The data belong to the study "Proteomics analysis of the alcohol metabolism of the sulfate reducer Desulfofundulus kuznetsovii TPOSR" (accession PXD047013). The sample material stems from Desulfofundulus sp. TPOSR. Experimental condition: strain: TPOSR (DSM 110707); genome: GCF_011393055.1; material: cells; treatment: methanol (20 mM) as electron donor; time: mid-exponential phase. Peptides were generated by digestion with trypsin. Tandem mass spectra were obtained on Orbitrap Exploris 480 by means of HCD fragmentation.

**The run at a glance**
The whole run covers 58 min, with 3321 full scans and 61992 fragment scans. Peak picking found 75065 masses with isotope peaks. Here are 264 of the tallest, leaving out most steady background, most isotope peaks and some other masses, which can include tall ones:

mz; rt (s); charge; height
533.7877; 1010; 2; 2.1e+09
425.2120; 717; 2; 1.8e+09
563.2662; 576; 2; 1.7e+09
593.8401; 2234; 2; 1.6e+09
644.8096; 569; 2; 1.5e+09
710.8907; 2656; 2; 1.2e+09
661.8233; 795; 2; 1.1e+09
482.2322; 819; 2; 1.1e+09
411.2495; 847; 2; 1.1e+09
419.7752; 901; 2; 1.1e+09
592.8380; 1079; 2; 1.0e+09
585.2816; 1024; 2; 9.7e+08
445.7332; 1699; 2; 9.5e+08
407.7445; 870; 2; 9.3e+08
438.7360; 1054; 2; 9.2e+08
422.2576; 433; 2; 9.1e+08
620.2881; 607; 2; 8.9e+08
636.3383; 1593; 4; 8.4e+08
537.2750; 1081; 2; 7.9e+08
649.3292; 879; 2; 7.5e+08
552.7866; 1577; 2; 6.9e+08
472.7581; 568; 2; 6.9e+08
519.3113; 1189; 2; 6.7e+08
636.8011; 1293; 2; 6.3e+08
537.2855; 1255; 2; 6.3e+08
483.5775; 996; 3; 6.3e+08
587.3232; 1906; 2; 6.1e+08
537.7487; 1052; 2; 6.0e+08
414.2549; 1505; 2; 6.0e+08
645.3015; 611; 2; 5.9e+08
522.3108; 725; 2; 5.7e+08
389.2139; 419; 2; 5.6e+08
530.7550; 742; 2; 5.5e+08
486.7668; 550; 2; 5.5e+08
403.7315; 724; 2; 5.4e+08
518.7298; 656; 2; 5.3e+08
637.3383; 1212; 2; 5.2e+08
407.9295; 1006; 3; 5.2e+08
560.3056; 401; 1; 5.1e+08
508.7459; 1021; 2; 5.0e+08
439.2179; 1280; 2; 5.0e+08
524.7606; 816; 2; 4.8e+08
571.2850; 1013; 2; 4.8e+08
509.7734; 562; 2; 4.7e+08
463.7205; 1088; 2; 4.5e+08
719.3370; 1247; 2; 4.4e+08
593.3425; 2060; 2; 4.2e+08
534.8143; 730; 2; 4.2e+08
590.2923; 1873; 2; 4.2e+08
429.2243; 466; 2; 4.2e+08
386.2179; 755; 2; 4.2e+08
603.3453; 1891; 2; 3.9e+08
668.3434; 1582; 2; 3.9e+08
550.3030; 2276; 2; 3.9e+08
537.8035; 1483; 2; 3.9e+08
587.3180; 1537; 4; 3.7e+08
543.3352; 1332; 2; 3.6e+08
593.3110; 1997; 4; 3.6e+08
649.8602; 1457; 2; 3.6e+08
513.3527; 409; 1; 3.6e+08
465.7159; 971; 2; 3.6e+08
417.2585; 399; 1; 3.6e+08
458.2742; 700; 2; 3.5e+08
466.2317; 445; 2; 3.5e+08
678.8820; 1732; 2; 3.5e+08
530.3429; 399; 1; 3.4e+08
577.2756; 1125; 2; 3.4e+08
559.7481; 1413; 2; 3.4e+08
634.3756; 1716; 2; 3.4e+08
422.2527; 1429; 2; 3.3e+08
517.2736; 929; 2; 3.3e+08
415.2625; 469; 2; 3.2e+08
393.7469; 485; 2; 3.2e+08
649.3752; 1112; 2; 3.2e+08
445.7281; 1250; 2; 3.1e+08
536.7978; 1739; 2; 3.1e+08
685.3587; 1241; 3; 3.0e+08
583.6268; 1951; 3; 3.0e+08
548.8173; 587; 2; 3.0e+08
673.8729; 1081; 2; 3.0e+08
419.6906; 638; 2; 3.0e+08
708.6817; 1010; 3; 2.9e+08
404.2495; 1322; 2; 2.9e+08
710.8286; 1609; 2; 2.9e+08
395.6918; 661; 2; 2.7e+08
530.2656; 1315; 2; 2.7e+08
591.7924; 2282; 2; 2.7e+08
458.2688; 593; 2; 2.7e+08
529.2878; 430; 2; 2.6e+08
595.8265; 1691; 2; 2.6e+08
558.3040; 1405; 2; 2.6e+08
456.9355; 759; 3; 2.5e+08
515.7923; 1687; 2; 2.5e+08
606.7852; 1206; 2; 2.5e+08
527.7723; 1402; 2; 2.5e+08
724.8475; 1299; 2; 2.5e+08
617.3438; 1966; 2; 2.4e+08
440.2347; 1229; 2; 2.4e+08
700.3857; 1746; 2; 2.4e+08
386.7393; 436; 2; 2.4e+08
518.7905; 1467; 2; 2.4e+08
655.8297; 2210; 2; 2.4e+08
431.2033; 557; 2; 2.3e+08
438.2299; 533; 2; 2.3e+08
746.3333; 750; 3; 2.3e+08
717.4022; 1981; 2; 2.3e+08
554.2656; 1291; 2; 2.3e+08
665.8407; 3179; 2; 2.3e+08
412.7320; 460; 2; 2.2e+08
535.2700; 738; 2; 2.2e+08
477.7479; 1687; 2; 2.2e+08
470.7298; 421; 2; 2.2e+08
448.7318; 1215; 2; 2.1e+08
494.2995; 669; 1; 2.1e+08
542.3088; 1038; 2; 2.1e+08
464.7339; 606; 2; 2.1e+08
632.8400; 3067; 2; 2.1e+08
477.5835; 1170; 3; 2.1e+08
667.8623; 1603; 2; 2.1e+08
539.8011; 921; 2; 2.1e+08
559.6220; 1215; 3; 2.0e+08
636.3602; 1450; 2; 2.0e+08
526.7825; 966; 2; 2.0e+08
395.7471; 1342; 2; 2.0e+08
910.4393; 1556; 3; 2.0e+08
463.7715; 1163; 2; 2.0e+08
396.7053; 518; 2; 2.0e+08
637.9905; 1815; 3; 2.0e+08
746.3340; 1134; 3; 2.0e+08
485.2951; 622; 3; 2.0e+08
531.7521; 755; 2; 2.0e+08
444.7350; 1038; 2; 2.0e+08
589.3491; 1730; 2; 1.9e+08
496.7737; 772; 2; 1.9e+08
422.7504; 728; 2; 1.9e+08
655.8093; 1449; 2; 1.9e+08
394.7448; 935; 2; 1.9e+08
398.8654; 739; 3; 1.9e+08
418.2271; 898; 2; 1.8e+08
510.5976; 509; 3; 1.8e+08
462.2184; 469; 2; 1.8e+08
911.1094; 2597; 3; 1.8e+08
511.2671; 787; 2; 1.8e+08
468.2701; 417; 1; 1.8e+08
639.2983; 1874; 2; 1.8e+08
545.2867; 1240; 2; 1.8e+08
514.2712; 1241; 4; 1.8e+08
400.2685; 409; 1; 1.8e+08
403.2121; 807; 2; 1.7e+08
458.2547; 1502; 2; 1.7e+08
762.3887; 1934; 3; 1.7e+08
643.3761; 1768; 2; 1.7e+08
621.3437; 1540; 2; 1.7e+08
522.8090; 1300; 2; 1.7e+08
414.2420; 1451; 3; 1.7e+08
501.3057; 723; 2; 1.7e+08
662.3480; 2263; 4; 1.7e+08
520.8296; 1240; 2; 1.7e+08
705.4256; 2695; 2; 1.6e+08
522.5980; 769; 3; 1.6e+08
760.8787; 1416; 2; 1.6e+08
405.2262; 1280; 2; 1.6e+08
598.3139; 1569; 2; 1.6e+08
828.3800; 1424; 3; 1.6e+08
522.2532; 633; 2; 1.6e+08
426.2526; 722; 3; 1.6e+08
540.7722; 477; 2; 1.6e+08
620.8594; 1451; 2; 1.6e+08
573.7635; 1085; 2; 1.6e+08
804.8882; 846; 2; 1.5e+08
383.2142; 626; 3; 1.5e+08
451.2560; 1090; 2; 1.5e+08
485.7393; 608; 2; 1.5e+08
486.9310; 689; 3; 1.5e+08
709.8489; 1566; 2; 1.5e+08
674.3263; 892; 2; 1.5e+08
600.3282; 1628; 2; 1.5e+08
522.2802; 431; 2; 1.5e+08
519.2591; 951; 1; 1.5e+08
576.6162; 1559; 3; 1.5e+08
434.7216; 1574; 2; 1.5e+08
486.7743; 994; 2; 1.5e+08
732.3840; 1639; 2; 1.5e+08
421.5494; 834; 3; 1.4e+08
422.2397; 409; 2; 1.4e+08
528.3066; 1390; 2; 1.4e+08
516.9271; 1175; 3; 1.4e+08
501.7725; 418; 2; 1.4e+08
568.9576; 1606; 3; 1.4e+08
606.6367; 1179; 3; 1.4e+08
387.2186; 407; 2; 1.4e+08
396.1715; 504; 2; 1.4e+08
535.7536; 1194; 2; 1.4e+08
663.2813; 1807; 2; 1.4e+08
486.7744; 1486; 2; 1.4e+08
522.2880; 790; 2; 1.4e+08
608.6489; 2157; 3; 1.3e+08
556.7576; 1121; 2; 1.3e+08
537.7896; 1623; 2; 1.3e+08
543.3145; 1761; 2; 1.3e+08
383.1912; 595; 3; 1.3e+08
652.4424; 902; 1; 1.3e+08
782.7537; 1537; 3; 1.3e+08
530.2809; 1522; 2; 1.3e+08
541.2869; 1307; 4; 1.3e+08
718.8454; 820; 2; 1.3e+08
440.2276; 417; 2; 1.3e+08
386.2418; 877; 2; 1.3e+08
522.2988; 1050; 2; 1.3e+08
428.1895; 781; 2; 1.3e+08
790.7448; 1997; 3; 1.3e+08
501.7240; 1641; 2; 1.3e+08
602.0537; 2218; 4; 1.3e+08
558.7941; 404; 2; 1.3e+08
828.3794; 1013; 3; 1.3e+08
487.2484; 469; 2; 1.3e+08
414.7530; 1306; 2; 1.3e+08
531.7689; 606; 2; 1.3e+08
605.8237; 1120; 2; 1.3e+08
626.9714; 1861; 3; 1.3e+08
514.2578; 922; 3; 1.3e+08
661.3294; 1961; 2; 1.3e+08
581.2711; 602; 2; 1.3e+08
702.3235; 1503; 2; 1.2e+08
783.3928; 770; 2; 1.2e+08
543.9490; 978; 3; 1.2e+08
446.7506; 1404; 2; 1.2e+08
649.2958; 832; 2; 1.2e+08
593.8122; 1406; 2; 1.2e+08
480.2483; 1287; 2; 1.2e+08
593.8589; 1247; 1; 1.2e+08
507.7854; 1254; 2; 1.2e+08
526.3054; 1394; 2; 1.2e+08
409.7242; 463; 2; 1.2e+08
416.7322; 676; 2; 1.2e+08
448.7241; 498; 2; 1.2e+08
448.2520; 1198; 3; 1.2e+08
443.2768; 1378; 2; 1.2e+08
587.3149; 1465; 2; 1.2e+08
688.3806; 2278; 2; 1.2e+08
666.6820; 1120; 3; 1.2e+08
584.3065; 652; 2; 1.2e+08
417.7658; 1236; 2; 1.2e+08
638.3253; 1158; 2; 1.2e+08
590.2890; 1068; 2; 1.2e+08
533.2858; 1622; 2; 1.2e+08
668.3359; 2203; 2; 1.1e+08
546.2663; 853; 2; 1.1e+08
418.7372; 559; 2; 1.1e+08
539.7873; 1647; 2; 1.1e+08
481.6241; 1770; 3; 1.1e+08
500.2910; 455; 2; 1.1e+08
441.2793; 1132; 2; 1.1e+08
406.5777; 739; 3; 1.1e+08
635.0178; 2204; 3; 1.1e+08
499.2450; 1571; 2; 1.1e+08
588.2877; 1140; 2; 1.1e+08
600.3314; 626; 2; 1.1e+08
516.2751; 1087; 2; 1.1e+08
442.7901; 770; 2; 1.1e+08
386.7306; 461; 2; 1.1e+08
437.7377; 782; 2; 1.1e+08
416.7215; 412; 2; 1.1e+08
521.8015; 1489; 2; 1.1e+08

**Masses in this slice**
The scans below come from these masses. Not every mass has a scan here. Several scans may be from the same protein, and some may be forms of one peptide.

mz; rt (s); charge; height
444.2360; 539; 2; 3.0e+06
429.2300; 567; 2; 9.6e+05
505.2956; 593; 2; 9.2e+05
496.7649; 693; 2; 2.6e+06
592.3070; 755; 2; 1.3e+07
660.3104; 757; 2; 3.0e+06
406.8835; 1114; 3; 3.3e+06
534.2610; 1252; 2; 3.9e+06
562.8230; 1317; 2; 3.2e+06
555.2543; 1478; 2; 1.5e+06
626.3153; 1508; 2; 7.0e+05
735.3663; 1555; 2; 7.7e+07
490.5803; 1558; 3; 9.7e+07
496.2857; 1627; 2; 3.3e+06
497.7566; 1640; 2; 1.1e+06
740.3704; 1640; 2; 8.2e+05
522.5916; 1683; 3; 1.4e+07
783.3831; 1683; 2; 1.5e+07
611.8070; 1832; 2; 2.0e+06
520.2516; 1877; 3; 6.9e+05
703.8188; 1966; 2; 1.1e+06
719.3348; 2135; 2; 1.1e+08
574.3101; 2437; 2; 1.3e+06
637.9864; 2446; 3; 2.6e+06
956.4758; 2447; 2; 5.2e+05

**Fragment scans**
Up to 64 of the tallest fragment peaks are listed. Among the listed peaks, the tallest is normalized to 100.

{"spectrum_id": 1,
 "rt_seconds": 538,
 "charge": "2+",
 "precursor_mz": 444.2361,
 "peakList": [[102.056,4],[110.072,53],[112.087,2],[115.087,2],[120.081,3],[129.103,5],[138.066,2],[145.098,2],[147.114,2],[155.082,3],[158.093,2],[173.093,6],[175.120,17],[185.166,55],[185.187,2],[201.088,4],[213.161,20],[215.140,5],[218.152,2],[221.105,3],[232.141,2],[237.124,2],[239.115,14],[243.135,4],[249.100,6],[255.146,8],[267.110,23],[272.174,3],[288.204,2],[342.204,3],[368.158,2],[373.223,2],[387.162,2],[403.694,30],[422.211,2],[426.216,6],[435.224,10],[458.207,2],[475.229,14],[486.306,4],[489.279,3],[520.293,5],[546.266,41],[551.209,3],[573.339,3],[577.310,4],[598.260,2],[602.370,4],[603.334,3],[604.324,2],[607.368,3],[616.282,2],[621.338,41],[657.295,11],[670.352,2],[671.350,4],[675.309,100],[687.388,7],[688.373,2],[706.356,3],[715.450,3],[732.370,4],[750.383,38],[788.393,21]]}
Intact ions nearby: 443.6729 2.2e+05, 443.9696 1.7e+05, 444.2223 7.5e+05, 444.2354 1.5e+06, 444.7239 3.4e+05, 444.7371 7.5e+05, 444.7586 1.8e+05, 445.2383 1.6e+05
Peak annotations: 175.12 (y1); 475.23 (y4); 546.27 (y5); 675.31 (y6); 788.39 (y7); 213.16 (b2); 342.20 (b3); 158.09 (y1-17); 387.16 (y3-17); 657.30 (y6-18); 185.17 (a2); 173.09 (EA-28 internal); 201.09 (EA internal); 215.14 (LE-28 internal); 243.14 (LE internal); 102.06 (imm. E); 112.09 (imm. R-17)
First choice: VLEAANDR
Conf.: very high, 99%
Runners-up: n/a
Source protein: Coat F domain-containing protein (SAMN02745219_02349, A0A1M6IJJ6, Desulfofundulus thermosubterraneus)

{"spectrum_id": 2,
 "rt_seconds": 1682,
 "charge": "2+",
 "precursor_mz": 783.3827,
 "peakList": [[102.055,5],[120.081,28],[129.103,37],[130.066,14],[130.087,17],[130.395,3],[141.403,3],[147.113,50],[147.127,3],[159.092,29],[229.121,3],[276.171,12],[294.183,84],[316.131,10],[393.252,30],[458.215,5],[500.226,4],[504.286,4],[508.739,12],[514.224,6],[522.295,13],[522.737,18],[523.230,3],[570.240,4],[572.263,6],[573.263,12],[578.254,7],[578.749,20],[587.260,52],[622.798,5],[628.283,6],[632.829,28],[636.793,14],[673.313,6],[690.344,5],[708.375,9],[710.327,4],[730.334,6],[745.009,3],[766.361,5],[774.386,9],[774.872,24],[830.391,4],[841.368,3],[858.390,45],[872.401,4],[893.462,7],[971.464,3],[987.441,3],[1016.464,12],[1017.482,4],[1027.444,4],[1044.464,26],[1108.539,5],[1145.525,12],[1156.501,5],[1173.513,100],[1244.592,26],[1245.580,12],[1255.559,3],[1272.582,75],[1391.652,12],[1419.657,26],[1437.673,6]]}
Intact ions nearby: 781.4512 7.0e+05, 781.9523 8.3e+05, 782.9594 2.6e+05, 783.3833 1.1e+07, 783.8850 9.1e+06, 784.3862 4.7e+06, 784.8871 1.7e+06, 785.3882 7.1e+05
Peak annotations: 147.11 (y1); 294.18 (y2); 393.25 (y3); 522.30 (y4); 708.38 (y5); 893.46 (y7); 1108.54 (y9); 632.83 (y10^2+); 690.34 (y11^2+); 458.22 (b3); 572.26 (b4); 673.31 (b5); 730.33 (b6); 858.39 (b7); 1044.46 (b8); 522.74 (b8^2+); 1173.51 (b9); 587.26 (b9^2+); 1272.58 (b10); 636.79 (b10^2+); 1419.66 (b11); 710.33 (b11^2+); 129.10 (y1-18); 130.09 (y1-17); 276.17 (y2-18); 504.29 (y4-18); 841.37 (b7-17); 1027.44 (b8-17); 514.22 (b8-17^2+); 1156.50 (b9-17); 578.25 (b9-18^2+); 578.75 (b9-17^2+); 1255.56 (b10-17); 628.28 (b10-17^2+); 830.39 (a7); 1145.53 (a9); 1244.59 (a10); 1391.65 (a11); 774.39 (precursor-18^2+); 774.87 (precursor-17^2+); 229.12 (EV internal); 316.13 (WE internal); 102.06 (imm. E); 120.08 (imm. F); 159.09 (imm. W)
First choice: WDRNTGQWEVFK
Conf.: very high, 99%
Runners-up: n/a
Source protein: Adenylylsulfate reductase subunit A (SAMN02745219_03058, A0A1M6L506, Desulfofundulus thermosubterraneus)

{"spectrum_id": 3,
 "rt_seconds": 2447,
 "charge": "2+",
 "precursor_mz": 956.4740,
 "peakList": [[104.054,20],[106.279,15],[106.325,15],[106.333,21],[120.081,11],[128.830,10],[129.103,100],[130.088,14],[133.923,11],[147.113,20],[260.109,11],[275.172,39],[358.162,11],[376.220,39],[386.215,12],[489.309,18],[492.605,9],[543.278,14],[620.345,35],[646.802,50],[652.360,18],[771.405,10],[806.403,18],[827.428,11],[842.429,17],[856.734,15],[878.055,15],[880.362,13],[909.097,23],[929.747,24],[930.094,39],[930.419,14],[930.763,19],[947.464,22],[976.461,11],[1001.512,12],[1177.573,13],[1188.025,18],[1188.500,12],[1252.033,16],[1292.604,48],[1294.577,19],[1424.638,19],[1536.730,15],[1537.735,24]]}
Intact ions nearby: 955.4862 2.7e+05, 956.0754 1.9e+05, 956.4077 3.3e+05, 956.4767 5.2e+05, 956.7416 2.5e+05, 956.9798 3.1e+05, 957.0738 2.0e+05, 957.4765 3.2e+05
Peak annotations: 147.11 (y1); 275.17 (y3); 376.22 (y4); 489.31 (y5); 620.35 (y6); 806.40 (y8); 652.36 (y12^2+); 260.11 (b2); 880.36 (b7); 1177.57 (b10); 1292.60 (b11); 646.80 (b11^2+); 1536.73 (b13); 129.10 (y1-18); 130.09 (y1-17); 947.46 (precursor-18^2+); 104.05 (imm. M); 120.08 (imm. F); 1537.74 (b13 13C)
First choice: MQFSDRDILADMLTGAK
Conf.: very high, 99%
Runners-up: n/a
Source protein: Coat F domain-containing protein (SAMN02745219_02349, A0A1M6IJJ6, Desulfofundulus thermosubterraneus)

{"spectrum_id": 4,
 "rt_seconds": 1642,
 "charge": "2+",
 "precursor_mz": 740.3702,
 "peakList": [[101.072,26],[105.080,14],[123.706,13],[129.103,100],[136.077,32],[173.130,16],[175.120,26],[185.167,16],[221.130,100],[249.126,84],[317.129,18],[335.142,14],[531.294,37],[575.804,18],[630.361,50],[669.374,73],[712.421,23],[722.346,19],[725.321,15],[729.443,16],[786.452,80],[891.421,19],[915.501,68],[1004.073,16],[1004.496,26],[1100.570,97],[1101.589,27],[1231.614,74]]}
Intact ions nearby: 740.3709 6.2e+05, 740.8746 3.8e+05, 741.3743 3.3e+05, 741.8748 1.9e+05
Peak annotations: 175.12 (y1); 531.29 (y4); 630.36 (y5); 786.45 (y7); 915.50 (y8); 1100.57 (y10); 1231.61 (y11); 249.13 (b2); 221.13 (a2); 317.13 (MGQ internal); 101.07 (imm. Q)
First choice: TFMGQEGVVNIER
Conf.: very high, 99%
Runners-up: n/a
Source protein: endopeptidase La (SAMN02745219_03050, A0A1M6L4L8, Desulfofundulus thermosubterraneus)

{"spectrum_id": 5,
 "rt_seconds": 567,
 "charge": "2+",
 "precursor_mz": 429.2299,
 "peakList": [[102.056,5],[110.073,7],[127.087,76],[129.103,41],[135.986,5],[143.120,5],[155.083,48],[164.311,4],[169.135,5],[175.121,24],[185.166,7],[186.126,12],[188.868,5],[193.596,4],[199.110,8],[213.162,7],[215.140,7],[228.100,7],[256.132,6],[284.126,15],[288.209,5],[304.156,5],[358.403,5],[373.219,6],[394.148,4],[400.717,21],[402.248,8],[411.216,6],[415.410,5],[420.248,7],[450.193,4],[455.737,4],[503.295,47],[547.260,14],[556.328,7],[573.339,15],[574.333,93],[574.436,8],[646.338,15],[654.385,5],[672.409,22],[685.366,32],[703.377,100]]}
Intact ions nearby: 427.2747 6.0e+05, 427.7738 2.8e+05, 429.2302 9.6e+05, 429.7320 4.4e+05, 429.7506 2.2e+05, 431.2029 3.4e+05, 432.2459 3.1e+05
Peak annotations: 175.12 (y1); 288.21 (y2); 402.25 (y3); 503.30 (y4); 574.33 (y5); 703.38 (y6); 400.72 (y7^2+); 155.08 (b2); 284.13 (b3); 556.33 (y5-18); 685.37 (y6-18); 127.09 (a2); 256.13 (a3); 102.06 (imm. E)
First choice: GPEATNIR
Conf.: very high, 99%
Runners-up: n/a
Source protein: Coat F domain-containing protein (SAMN02745219_02349, A0A1M6IJJ6, Desulfofundulus thermosubterraneus)

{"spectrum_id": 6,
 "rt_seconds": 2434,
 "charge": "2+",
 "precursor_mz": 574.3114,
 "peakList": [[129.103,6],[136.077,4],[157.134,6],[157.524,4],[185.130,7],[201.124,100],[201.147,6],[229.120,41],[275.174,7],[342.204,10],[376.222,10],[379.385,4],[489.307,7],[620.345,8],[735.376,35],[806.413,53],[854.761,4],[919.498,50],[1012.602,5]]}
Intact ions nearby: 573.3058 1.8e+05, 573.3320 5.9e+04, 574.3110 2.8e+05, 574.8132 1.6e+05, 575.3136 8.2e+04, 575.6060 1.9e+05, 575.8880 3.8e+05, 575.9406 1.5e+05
Against scan 3, this peptide measures about 764.33 Da lighter. The peaks in common include scan 3's y3, y4, y5, y6 and y8.
Peak annotations: 275.17 (y3); 376.22 (y4); 489.31 (y5); 620.35 (y6); 735.38 (y7); 806.41 (y8); 919.50 (y9); 229.12 (b2); 342.20 (b3); 129.10 (y1-18); 201.12 (a2); 157.13 (LA-28 internal); 185.13 (LA internal)
First choice: DILADMLTGAK
Conf.: very high, 99%
Runners-up: n/a
Source protein: Coat F domain-containing protein (SAMN02745219_02349, A0A1M6IJJ6, Desulfofundulus thermosubterraneus)

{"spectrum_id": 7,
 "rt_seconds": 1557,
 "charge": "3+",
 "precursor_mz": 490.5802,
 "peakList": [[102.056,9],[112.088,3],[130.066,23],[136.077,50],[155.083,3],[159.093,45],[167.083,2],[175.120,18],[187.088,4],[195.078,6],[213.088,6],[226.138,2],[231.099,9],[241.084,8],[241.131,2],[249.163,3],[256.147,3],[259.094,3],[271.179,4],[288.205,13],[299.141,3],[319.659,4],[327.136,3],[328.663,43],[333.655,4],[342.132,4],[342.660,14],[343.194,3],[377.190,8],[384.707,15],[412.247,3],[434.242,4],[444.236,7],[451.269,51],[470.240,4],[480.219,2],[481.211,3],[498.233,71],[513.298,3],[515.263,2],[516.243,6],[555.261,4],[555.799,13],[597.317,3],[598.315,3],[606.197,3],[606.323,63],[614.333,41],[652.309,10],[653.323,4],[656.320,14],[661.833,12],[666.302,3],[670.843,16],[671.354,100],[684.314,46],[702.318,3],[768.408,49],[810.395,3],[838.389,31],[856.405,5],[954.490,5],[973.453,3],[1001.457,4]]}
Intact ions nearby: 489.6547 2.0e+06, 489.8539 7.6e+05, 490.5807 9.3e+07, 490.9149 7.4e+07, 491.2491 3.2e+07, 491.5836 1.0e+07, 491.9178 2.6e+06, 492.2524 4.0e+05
Peak annotations: 175.12 (y1); 288.21 (y2); 451.27 (y3); 226.14 (y3^2+); 614.33 (y4); 671.35 (y5); 768.41 (y6); 384.71 (y6^2+); 954.49 (y7); 555.80 (y8^2+); 606.32 (y9^2+); 670.84 (y10^2+); 259.09 (b2); 516.24 (b4); 702.32 (b5); 856.41 (b7); 271.18 (y2-17); 434.24 (y3-17); 597.32 (y9-18^2+); 661.83 (y10-18^2+); 241.08 (b2-18); 342.13 (b3-18); 498.23 (b4-18); 684.31 (b5-18); 342.66 (b5-18^2+); 838.39 (b7-18); 1001.46 (b8-18); 102.06 (a1); 231.10 (a2); 155.08 (PG internal); 299.14 (YY-28 internal); 327.14 (YY internal); 444.24 (TRW internal); 481.21 (PGYY internal); 112.09 (imm. R-17); 136.08 (imm. Y); 159.09 (imm. W)
First choice: EETRWPGYYIR
Conf.: very high, 99%
Runners-up: n/a
Source protein: Adenylylsulfate reductase subunit A (SAMN02745219_03058, A0A1M6L506, Desulfofundulus thermosubterraneus)

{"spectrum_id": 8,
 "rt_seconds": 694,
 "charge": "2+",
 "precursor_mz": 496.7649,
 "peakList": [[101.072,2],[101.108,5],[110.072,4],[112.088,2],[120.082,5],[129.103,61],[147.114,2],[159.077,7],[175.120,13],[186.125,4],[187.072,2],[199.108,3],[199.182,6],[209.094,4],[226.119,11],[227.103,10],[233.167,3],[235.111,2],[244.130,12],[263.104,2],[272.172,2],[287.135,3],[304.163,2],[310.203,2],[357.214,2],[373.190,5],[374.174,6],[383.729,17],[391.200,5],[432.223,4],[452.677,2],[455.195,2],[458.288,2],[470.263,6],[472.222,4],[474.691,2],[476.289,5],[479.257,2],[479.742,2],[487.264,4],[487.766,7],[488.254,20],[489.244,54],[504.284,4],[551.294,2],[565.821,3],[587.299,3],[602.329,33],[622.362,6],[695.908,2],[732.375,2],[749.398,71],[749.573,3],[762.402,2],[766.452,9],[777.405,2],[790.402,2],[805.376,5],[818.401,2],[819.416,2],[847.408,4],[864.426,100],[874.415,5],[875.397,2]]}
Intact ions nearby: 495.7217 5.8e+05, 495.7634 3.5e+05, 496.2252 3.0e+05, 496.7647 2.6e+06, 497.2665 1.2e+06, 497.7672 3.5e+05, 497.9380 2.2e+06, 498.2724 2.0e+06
Peak annotations: 175.12 (y1); 304.16 (y2); 432.22 (y3); 489.24 (y4); 602.33 (y5); 749.40 (y6); 864.43 (y7); 244.13 (b2); 391.20 (b3); 504.28 (b4); 818.40 (b7); 287.14 (y2-17); 472.22 (y4-17); 732.38 (y6-17); 226.12 (b2-18); 227.10 (b2-17); 373.19 (b3-18); 374.17 (b3-17); 101.11 (a1); 476.29 (a4); 488.25 (precursor-17^2+); 263.10 (DF internal); 101.07 (imm. Q); 112.09 (imm. R-17); 120.08 (imm. F)
First choice: KDFIGQER
Conf.: very high, 99%
Runners-up: n/a
Source protein: endopeptidase La (SAMN02745219_03050, A0A1M6L4L8, Desulfofundulus thermosubterraneus)

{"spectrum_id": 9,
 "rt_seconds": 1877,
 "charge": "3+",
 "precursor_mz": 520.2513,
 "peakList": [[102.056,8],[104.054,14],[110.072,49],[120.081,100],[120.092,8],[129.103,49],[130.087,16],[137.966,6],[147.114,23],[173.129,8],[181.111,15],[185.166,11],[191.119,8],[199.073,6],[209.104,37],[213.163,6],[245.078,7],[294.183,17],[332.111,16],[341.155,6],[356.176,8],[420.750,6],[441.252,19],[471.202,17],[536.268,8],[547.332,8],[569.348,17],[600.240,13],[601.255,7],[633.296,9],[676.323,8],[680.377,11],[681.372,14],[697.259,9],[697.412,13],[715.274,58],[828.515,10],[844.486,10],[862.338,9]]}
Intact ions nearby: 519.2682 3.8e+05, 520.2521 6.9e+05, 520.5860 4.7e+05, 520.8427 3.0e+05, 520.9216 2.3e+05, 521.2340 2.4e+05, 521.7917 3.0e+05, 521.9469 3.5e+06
Peak annotations: 147.11 (y1); 294.18 (y2); 441.25 (y3); 569.35 (y4); 697.41 (y5); 844.49 (y6); 209.10 (b2); 356.18 (b3); 471.20 (b4); 600.24 (b5); 715.27 (b6); 862.34 (b7); 633.30 (b10^2+); 129.10 (y1-18); 130.09 (y1-17); 680.38 (y5-17); 536.27 (y8-17^2+); 697.26 (b6-18); 181.11 (a2); 245.08 (DE internal); 102.06 (imm. E); 110.07 (imm. H); 120.08 (imm. F)
First choice: HAFDEDFQKFFK
Conf.: very high, 99%
Runners-up: n/a
Source protein: endopeptidase La (SAMN02745219_03050, A0A1M6L4L8, Desulfofundulus thermosubterraneus)

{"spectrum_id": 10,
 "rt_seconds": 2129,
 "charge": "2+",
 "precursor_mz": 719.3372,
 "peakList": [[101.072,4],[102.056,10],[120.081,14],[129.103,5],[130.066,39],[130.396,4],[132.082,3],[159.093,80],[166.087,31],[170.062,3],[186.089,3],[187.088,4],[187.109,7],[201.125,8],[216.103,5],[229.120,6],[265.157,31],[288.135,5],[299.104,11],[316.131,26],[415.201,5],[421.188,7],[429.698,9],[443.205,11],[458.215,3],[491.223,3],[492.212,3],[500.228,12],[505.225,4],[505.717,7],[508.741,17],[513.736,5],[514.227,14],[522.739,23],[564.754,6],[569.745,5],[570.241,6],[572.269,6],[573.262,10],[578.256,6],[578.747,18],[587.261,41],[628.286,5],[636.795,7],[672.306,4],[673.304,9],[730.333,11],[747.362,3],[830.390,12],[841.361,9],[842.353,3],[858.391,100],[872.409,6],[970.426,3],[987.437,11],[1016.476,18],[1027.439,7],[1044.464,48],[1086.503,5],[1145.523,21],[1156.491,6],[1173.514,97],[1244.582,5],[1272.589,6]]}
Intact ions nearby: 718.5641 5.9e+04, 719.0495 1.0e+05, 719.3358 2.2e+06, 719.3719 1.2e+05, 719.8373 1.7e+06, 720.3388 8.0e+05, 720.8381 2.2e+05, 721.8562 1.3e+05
Compared with scan 2, the neutral mass is about 128.09 Da lighter. Shared peaks include scan 2's b6, b7, b8, b8^2+, b9, b9^2+, b10 and b10^2+. Shifted by that mass: that scan's y2 to 166.09 (y1 here), y3 to 265.16 (y2 here).
Peak annotations: 166.09 (y1); 265.16 (y2); 458.22 (b3); 673.30 (b5); 730.33 (b6); 858.39 (b7); 429.70 (b7^2+); 1044.46 (b8); 522.74 (b8^2+); 1173.51 (b9); 587.26 (b9^2+); 1272.59 (b10); 636.80 (b10^2+); 841.36 (b7-17); 421.19 (b7-17^2+); 1027.44 (b8-17); 513.74 (b8-18^2+); 514.23 (b8-17^2+); 1156.49 (b9-17); 578.26 (b9-18^2+); 578.75 (b9-17^2+); 628.29 (b10-17^2+); 830.39 (a7); 1016.48 (a8); 1145.52 (a9); 1244.58 (a10); 186.09 (GQ internal); 201.13 (EV-28 internal); 229.12 (EV internal); 288.14 (WE-28 internal); 316.13 (WE internal); 415.20 (WEV internal); 101.07 (imm. Q); 102.06 (imm. E); 120.08 (imm. F); 159.09 (imm. W)
First choice: WDRNTGQWEVF
Conf.: very high, 99%
Runners-up: n/a
Source protein: Adenylylsulfate reductase subunit A (SAMN02745219_03058, A0A1M6L506, Desulfofundulus thermosubterraneus)

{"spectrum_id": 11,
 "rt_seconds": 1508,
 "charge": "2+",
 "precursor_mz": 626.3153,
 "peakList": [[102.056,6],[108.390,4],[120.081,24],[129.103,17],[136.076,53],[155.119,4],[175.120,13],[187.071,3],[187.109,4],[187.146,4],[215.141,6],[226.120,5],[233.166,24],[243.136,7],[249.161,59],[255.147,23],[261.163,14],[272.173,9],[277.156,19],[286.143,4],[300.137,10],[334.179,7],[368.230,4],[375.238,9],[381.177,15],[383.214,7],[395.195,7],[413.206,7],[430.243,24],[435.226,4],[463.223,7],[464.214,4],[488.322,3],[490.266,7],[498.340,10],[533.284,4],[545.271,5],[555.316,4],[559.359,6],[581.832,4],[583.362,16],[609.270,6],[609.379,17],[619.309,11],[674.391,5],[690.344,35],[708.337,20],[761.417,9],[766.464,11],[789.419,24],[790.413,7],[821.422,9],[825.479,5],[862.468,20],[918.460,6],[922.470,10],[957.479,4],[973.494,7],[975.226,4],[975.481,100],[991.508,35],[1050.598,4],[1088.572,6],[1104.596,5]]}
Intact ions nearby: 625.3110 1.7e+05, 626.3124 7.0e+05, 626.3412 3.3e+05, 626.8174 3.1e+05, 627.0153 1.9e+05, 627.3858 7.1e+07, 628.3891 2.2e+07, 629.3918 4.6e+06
Peak annotations: 175.12 (y1); 375.24 (y3); 490.27 (y4); 619.31 (y5); 690.34 (y6); 789.42 (y7); 918.46 (y8); 975.48 (y9); 1088.57 (y10); 277.16 (b2); 334.18 (b3); 463.22 (b4); 957.48 (y9-18); 249.16 (a2); 435.23 (a4); 187.07 (GE internal); 286.14 (GEV internal); 102.06 (imm. E); 136.08 (imm. Y)
First choice: YLGEVAEDISR
Conf.: high, 90%
Runners-up: n/a
Source protein: endopeptidase La (SAMN02745219_03050, A0A1M6L4L8, Desulfofundulus thermosubterraneus)
Likely interfering peptide: ESLTIYDPASR [z=2] - 430.24 (y4); 545.27 (y5); 708.34 (y6); 821.42 (y7); 922.47 (y8)

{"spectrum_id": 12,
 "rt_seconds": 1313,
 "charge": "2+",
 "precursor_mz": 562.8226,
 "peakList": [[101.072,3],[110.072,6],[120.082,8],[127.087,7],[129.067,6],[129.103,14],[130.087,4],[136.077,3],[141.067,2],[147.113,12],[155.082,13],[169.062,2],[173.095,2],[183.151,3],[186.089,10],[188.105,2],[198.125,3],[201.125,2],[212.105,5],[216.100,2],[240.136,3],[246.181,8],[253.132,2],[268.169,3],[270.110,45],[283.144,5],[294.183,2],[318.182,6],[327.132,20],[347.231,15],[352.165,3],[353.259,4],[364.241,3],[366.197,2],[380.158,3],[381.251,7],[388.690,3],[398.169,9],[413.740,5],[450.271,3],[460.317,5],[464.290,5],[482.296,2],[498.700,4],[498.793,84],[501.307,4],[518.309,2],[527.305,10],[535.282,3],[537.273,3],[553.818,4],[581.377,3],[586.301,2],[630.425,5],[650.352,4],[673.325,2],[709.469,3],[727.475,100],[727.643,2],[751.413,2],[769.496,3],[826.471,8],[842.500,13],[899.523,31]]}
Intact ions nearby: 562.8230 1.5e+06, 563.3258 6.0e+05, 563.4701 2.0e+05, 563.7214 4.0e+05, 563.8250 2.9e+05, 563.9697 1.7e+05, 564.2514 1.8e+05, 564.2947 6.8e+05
Peak annotations: 147.11 (y1); 246.18 (y2); 347.23 (y3); 460.32 (y4); 630.43 (y6); 727.48 (y7); 364.24 (y7^2+); 842.50 (y8); 899.52 (y9); 450.27 (y9^2+); 498.79 (y10^2+); 527.31 (y11^2+); 129.07 (b2); 283.14 (b4); 398.17 (b5); 129.10 (y1-18); 130.09 (y1-17); 709.47 (y7-18); 380.16 (b5-18); 101.07 (a2); 198.13 (a3); 553.82 (precursor-18^2+); 127.09 (GP-28 internal); 155.08 (GP internal); 201.13 (TV internal); 212.11 (GPG internal); 268.17 (PGL internal); 270.11 (PGD internal); 327.13 (GPGD internal); 381.25 (PGLI internal); 482.30 (PGLIT internal); 537.27 (PGDPGL internal)
First choice: AGPGDPGLITVK
Conf.: moderate, 65%
Runners-up: AGPGDPGLLTVK - very low, 35%
Source protein: uroporphyrinogen-III C-methyltransferase (SAMN02745219_03068, A0A1M6L736, Desulfofundulus thermosubterraneus)

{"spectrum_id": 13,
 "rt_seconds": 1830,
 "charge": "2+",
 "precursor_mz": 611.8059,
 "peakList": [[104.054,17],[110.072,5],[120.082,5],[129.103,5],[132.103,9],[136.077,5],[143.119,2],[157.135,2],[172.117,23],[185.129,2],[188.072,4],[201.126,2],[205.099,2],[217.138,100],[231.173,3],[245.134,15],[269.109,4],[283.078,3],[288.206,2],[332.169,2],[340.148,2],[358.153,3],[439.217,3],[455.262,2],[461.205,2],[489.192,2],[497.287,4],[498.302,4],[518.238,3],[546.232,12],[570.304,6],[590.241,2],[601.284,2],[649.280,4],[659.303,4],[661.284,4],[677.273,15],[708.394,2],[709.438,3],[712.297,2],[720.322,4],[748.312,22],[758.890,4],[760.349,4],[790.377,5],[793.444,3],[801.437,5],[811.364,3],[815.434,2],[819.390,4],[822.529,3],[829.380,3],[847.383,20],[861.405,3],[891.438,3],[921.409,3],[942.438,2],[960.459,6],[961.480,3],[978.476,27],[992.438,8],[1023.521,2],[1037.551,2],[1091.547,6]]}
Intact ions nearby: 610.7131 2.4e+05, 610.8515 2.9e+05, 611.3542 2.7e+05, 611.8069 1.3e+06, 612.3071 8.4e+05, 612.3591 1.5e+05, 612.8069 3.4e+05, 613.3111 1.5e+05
Peak annotations: 132.10 (y1); 231.17 (y2); 570.30 (y5); 790.38 (y7); 891.44 (y8); 978.48 (y9); 1091.55 (y10); 245.13 (b2); 332.17 (b3); 921.41 (b8); 461.21 (b8^2+); 992.44 (b9); 960.46 (y9-18); 217.14 (a2); 201.13 (IS internal); 269.11 (HM internal); 340.15 (HMA internal); 358.15 (GYH internal); 439.22 (HMAV internal); 489.19 (GYHM internal); 104.05 (imm. M); 110.07 (imm. H); 136.08 (imm. Y)
First choice: MISTGYHMAVL
Conf.: very high, 99%
Runners-up: n/a
Source protein: Coat F domain-containing protein (SAMN02745219_02349, A0A1M6IJJ6, Desulfofundulus thermosubterraneus)

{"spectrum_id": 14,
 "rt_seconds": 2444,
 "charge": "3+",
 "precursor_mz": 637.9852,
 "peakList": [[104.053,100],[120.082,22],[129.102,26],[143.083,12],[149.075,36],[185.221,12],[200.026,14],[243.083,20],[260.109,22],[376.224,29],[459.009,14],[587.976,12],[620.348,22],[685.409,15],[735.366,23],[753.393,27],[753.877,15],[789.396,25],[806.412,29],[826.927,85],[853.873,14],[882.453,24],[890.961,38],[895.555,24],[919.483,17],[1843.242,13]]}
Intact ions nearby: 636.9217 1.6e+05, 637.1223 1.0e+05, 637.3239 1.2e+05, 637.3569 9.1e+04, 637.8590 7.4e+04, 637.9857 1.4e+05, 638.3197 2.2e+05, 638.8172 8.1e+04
Same neutral mass as scan 3, in a different charge state and at about the same time. The peaks in common include that scan's b2, y4, y6 and y8.
Peak annotations: 376.22 (y4); 620.35 (y6); 735.37 (y7); 806.41 (y8); 919.48 (y9); 753.39 (y14^2+); 826.93 (y15^2+); 890.96 (y16^2+); 260.11 (b2); 129.10 (y1-18); 789.40 (y8-17); 882.45 (y16-17^2+); 243.08 (b2-17); 104.05 (imm. M); 120.08 (imm. F)
First choice: MQFSDRDILADMLTGAK
Conf.: very high, 99%
Runners-up: n/a
Source protein: Coat F domain-containing protein (SAMN02745219_02349, A0A1M6IJJ6, Desulfofundulus thermosubterraneus)

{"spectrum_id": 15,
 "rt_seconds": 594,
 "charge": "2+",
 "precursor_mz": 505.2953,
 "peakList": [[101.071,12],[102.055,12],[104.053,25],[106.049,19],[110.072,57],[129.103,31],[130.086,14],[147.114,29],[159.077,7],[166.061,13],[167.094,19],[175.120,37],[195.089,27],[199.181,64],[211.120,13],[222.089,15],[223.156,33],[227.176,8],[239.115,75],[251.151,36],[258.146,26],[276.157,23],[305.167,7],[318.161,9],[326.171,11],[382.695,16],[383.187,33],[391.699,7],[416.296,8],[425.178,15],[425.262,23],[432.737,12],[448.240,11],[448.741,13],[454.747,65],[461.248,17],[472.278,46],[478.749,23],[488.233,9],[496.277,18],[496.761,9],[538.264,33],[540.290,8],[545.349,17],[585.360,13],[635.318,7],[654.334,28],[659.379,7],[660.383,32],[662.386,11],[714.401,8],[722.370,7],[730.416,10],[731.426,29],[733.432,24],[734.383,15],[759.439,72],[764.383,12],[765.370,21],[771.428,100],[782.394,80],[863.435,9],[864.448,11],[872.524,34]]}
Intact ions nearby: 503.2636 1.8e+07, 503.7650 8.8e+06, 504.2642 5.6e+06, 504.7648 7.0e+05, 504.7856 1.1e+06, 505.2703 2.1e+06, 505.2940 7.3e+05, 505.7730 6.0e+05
Peak annotations: 175.12 (y1); 416.30 (y3); 545.35 (y4); 759.44 (y6); 872.52 (y7); 251.15 (b2); 223.16 (a2); 102.06 (imm. E); 110.07 (imm. H)
First choice: HLVDEKLR
Conf.: very high, 99%
Runners-up: n/a
Source protein: endopeptidase La (SAMN02745219_03050, A0A1M6L4L8, Desulfofundulus thermosubterraneus)

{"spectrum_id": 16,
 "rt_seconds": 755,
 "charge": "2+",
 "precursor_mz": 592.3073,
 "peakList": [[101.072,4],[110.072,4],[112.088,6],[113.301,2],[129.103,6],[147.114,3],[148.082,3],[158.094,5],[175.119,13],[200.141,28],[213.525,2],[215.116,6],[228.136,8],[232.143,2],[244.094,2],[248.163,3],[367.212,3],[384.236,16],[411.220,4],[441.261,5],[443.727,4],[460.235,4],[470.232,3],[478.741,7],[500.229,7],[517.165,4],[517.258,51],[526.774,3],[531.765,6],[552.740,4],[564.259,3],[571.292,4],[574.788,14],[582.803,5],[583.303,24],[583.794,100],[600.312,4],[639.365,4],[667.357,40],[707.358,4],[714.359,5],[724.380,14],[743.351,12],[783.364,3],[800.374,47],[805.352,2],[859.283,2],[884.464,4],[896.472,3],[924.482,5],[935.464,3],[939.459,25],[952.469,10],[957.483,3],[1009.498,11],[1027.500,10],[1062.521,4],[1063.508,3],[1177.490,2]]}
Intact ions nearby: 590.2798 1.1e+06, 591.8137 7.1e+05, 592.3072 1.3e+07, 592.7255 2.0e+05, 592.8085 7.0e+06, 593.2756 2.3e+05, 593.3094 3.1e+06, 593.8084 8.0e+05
Peak annotations: 175.12 (y1); 232.14 (y2); 460.24 (y4); 517.26 (y5); 743.35 (y7); 800.37 (y8); 478.74 (y9^2+); 228.14 (b2); 384.24 (b3); 441.26 (b4); 667.36 (b6); 724.38 (b7); 411.22 (b8^2+); 952.47 (b9); 1009.50 (b10); 158.09 (y1-17); 215.12 (y2-17); 500.23 (y5-17); 939.46 (y9-17); 470.23 (y9-17^2+); 526.77 (y10-17^2+); 367.21 (b3-17); 707.36 (b7-17); 200.14 (a2); 639.37 (a6); 924.48 (a9); 583.30 (precursor-18^2+); 583.79 (precursor-17^2+); 112.09 (imm. R-17)
First choice: NIRGPEGPMGR
Conf.: very high, 99%
Runners-up: n/a
Source protein: Coat F domain-containing protein (SAMN02745219_02349, A0A1M6IJJ6, Desulfofundulus thermosubterraneus)

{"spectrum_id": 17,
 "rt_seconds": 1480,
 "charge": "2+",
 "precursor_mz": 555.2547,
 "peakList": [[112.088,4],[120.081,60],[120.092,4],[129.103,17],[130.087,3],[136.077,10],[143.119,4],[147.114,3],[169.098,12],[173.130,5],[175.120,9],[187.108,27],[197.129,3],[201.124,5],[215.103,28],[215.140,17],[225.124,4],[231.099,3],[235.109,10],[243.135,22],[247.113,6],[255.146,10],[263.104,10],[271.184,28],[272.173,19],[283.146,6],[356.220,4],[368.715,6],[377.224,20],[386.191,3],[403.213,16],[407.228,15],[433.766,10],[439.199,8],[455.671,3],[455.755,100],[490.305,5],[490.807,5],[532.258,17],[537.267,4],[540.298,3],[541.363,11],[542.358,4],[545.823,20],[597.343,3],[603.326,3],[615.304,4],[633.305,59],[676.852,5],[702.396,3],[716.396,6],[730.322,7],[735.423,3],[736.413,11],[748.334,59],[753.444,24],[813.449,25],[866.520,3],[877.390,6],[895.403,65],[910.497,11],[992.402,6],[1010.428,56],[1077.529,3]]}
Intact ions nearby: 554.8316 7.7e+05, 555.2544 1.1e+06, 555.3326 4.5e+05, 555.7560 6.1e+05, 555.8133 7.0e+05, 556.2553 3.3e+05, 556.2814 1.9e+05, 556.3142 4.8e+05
Peak annotations: 175.12 (y1); 272.17 (y2); 403.21 (y3); 532.26 (y4); 633.31 (y5); 748.33 (y6); 895.40 (y7); 1010.43 (y8); 215.10 (b2); 255.15 (y2-17); 386.19 (y3-17); 730.32 (y6-18); 877.39 (y7-18); 439.20 (y7-18^2+); 187.11 (a2); 231.10 (TE internal); 235.11 (DF-28 internal); 263.10 (DF internal); 112.09 (imm. R-17); 120.08 (imm. F)
First choice: VDFDTEMPR
Conf.: very high, 99%
Runners-up: n/a
Source protein: endopeptidase La (SAMN02745219_03050, A0A1M6L4L8, Desulfofundulus thermosubterraneus)

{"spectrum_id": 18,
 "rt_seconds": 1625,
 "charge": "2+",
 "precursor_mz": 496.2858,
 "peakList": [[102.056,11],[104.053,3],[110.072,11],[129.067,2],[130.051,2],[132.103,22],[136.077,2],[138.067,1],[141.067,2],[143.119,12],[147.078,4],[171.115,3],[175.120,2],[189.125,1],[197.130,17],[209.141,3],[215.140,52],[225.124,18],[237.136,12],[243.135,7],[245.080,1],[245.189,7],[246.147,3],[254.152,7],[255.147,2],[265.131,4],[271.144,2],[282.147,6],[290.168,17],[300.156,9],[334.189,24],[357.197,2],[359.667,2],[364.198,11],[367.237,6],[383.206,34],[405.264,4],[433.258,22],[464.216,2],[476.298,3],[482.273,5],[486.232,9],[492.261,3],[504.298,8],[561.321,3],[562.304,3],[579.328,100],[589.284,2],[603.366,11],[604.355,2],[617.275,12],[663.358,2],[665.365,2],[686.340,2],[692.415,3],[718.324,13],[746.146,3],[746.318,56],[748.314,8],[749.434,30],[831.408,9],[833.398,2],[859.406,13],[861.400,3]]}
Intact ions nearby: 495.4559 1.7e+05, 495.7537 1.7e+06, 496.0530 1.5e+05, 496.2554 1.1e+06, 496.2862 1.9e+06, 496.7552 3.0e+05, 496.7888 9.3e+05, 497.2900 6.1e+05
Peak annotations: 147.08 (y1); 246.15 (y2); 383.21 (y3); 482.27 (y4); 579.33 (y5); 290.17 (y5^2+); 692.42 (y6); 749.43 (y7); 243.14 (b2); 300.16 (b3); 129.07 (y1-18); 130.05 (y1-17); 562.30 (y5-17); 225.12 (b2-18); 282.15 (b3-18); 102.06 (a1); 215.14 (a2); 143.12 (LG-28 internal); 171.12 (LG internal); 197.13 (PV internal); 209.14 (VH-28 internal); 237.14 (VH internal); 334.19 (PVH internal); 367.24 (GLPV internal); 433.26 (PVHV internal); 110.07 (imm. H)
First choice: ELGLPVHVQ
Conf.: very high, 99%
Runners-up: n/a
Source protein: uroporphyrinogen-III C-methyltransferase (SAMN02745219_03068, A0A1M6L736, Desulfofundulus thermosubterraneus)

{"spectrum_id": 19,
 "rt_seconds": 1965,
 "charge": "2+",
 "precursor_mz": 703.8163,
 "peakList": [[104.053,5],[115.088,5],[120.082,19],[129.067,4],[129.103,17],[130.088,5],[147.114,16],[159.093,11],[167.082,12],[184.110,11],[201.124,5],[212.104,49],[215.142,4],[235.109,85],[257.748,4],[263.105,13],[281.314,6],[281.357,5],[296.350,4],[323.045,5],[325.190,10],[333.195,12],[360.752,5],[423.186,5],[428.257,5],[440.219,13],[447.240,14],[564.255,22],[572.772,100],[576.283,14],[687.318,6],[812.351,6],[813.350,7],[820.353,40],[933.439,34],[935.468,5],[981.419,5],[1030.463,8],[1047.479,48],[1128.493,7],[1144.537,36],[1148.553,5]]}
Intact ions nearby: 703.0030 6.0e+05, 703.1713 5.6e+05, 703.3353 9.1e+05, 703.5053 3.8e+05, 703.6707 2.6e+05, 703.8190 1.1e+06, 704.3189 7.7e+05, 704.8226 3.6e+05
Peak annotations: 147.11 (y1); 333.20 (y2); 447.24 (y3); 576.28 (y4); 820.35 (y6); 933.44 (y7); 1047.48 (y8); 1144.54 (y9); 572.77 (y9^2+); 263.11 (b2); 129.10 (y1-18); 130.09 (y1-17); 687.32 (y5-18); 1030.46 (y8-17); 564.26 (y9-17^2+); 813.35 (b7-18); 235.11 (a2); 184.11 (PN-28 internal); 212.10 (PN internal); 325.19 (PNL internal); 440.22 (PNLD internal); 120.08 (imm. F); 159.09 (imm. W)
First choice: DFPNLDEENWK
Conf.: very high, 99%
Runners-up: n/a
Source protein: Adenylylsulfate reductase subunit A (SAMN02745219_03058, A0A1M6L506, Desulfofundulus thermosubterraneus)

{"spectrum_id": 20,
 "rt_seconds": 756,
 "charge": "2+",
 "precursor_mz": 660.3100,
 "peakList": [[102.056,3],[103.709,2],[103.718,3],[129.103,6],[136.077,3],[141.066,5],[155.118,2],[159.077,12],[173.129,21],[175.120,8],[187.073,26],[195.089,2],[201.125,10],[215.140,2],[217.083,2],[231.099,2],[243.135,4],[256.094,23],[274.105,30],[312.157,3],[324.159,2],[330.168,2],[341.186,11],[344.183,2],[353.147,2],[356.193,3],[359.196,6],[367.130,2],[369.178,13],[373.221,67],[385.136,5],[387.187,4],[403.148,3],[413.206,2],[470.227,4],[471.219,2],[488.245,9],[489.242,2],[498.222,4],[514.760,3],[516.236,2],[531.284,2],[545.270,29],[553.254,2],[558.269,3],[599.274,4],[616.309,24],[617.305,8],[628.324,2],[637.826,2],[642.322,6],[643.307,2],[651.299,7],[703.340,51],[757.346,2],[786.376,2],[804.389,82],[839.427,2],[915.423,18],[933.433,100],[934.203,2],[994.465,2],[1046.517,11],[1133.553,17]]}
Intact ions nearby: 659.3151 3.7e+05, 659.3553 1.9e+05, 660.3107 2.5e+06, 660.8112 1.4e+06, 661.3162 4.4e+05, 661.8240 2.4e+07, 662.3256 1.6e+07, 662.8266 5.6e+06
Peak annotations: 175.12 (y1); 373.22 (y3); 488.25 (y4); 545.27 (y5); 616.31 (y6); 703.34 (y7); 804.39 (y8); 933.43 (y9); 1046.52 (y10); 1133.55 (y11); 187.07 (b2); 274.11 (b3); 387.19 (b4); 516.24 (b5); 356.19 (y3-17); 471.22 (y4-17); 786.38 (y8-18); 915.42 (y9-18); 514.76 (y10-18^2+); 558.27 (y11-18^2+); 256.09 (b3-18); 369.18 (b4-18); 498.22 (b5-18); 599.27 (b6-18); 757.35 (b8-18); 159.08 (a2); 359.20 (a4); 651.30 (precursor-18^2+); 173.13 (SI-28 internal); 201.13 (SI internal); 215.14 (IE-28 internal); 217.08 (ES internal); 231.10 (ET internal); 243.14 (IE internal); 312.16 (ESI-18 internal); 330.17 (ESI internal); 344.18 (IET internal); 102.06 (imm. E)
First choice: GESIETSAGDPTR
Conf.: very high, 99%
Runners-up: n/a
Source protein: phosphoenolpyruvate carboxykinase (ATP) (SAMN02745219_01648, A0A1M6G6F9, Desulfofundulus thermosubterraneus)

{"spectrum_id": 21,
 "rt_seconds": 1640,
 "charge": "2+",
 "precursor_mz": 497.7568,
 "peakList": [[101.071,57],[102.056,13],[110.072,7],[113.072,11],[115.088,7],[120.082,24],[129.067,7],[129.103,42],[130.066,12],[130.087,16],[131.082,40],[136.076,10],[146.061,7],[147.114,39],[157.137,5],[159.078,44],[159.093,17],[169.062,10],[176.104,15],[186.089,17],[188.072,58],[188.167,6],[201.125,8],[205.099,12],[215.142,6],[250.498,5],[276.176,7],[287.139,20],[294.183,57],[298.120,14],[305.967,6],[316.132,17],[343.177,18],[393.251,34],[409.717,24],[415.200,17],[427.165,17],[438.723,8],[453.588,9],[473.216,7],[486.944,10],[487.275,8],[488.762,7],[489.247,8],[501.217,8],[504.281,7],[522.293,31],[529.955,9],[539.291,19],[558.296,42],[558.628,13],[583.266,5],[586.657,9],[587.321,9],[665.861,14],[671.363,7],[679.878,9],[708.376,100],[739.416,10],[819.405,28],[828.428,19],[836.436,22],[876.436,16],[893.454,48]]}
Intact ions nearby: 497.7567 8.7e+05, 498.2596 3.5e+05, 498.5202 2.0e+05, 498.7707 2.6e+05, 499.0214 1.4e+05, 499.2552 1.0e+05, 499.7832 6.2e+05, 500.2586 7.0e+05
Against scan 2, the neutral mass is about 571.25 Da lighter. Recurring here: scan 2's y1, y2, y3, y4, y5 and y7. Shifted by that mass: that scan's b6 to 159.08 (b2 here), b7 to 287.14 (b3 here), b8 to 473.22 (b4 here).
Peak annotations: 147.11 (y1); 294.18 (y2); 393.25 (y3); 522.29 (y4); 708.38 (y5); 836.44 (y6); 893.45 (y7); 159.08 (b2); 287.14 (b3); 473.22 (b4); 129.10 (y1-18); 130.09 (y1-17); 504.28 (y4-18); 819.41 (y6-17); 409.72 (y6-18^2+); 876.44 (y7-17); 438.72 (y7-17^2+); 131.08 (a2); 489.25 (precursor-17^2+); 186.09 (GQ internal); 298.12 (WE-18 internal); 316.13 (WE internal); 415.20 (WEV internal); 101.07 (imm. Q); 102.06 (imm. E); 120.08 (imm. F); 159.09 (imm. W)
First choice: TGQWEVFK
Conf.: very high, 99%
Runners-up: n/a
Source protein: Adenylylsulfate reductase subunit A (SAMN02745219_03058, A0A1M6L506, Desulfofundulus thermosubterraneus)

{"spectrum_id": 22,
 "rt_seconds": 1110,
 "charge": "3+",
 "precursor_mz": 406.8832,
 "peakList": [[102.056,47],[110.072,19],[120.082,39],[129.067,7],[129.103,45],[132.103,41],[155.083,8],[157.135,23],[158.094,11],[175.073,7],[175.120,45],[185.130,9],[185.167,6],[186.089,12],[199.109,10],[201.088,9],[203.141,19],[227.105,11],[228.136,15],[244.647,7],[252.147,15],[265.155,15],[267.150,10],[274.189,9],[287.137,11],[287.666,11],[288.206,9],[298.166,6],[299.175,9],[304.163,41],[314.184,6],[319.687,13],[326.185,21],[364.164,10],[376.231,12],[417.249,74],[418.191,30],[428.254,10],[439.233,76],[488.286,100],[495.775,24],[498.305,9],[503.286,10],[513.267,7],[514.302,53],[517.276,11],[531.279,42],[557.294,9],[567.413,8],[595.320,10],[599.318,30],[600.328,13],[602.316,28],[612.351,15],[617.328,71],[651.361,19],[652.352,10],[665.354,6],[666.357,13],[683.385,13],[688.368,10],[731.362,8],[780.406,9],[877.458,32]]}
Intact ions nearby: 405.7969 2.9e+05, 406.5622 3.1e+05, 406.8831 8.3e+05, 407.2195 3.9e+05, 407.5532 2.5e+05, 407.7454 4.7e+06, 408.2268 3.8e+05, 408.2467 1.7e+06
Peak annotations: 175.12 (y1); 304.16 (y2); 417.25 (y3); 488.29 (y4); 244.65 (y4^2+); 617.33 (y5); 688.37 (y6); 175.07 (b2); 418.19 (b4); 531.28 (b5); 602.32 (b6); 731.36 (b7); 158.09 (y1-17); 287.14 (y2-17); 599.32 (y5-18); 557.29 (y10-18^2+); 201.09 (b4-17^2+); 513.27 (b5-18); 503.29 (a5); 157.14 (IA-28 internal); 185.13 (IA internal); 428.25 (KDIA internal); 102.06 (imm. E)
First choice: SSKDIAEALER
Conf.: very high, 99%
Runners-up: n/a
Source protein: Large ribosomal subunit protein bL9 (rplI, A0A1M6D412, Desulfofundulus thermosubterraneus)

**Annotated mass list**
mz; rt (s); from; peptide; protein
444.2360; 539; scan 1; VLEAANDR; Coat F domain-containing protein (A0A1M6IJJ6)
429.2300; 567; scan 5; GPEATNIR; Coat F domain-containing protein (A0A1M6IJJ6)
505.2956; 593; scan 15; HLVDEKLR; endopeptidase La (A0A1M6L4L8)
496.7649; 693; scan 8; KDFIGQER; endopeptidase La (A0A1M6L4L8)
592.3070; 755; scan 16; NIRGPEGPMGR; Coat F domain-containing protein (A0A1M6IJJ6)
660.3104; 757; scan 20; GESIETSAGDPTR; phosphoenolpyruvate carboxykinase (ATP) (A0A1M6G6F9)
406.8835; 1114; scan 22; SSKDIAEALER; rplI
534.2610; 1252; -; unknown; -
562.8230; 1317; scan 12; AGPGDPGLITVK (I or L uncertain); uroporphyrinogen-III C-methyltransferase (A0A1M6L736)
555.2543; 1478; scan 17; VDFDTEMPR; endopeptidase La (A0A1M6L4L8)
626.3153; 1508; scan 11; YLGEVAEDISR; endopeptidase La (A0A1M6L4L8)
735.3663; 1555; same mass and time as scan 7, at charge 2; EETRWPGYYIR; Adenylylsulfate reductase subunit A (A0A1M6L506)
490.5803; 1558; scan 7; EETRWPGYYIR; Adenylylsulfate reductase subunit A (A0A1M6L506)
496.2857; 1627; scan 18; ELGLPVHVQ; uroporphyrinogen-III C-methyltransferase (A0A1M6L736)
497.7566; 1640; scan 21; TGQWEVFK; Adenylylsulfate reductase subunit A (A0A1M6L506)
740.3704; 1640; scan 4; TFMGQEGVVNIER; endopeptidase La (A0A1M6L4L8)
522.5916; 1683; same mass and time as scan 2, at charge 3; WDRNTGQWEVFK; Adenylylsulfate reductase subunit A (A0A1M6L506)
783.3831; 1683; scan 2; WDRNTGQWEVFK; Adenylylsulfate reductase subunit A (A0A1M6L506)
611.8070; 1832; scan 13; MISTGYHMAVL; Coat F domain-containing protein (A0A1M6IJJ6)
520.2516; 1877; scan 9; HAFDEDFQKFFK; endopeptidase La (A0A1M6L4L8)
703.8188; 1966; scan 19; DFPNLDEENWK; Adenylylsulfate reductase subunit A (A0A1M6L506)
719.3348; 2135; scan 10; WDRNTGQWEVF; Adenylylsulfate reductase subunit A (A0A1M6L506)
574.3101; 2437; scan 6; DILADMLTGAK; Coat F domain-containing protein (A0A1M6IJJ6)
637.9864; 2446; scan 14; MQFSDRDILADMLTGAK; Coat F domain-containing protein (A0A1M6IJJ6)
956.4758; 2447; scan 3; MQFSDRDILADMLTGAK; Coat F domain-containing protein (A0A1M6IJJ6)

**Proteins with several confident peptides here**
- Scans 1, 3, 5, 6, 13, 14 and 16: 6 peptides of Coat F domain-containing protein (SAMN02745219_02349, A0A1M6IJJ6, Desulfofundulus thermosubterraneus). These scans cover residues 1-34 and 75-90 of its 100 residues.
- Scans 2, 7, 10, 19 and 21: 5 peptides of Adenylylsulfate reductase subunit A (SAMN02745219_03058, A0A1M6L506, Desulfofundulus thermosubterraneus). These scans cover residues 579-589, 591-601 and 608-619 of its 627 residues.
- Scans 4, 8, 9, 11, 15 and 17: 6 peptides of endopeptidase La (SAMN02745219_03050, A0A1M6L4L8, Desulfofundulus thermosubterraneus). These scans cover residues 41-48, 274-284, 441-452, 455-463, 602-614 and 786-793 of its 814 residues.
- Scans 12 and 18: 2 peptides of uroporphyrinogen-III C-methyltransferase (SAMN02745219_03068, A0A1M6L736, Desulfofundulus thermosubterraneus). These scans cover residues 11-22 and 479-487 of its 514 residues.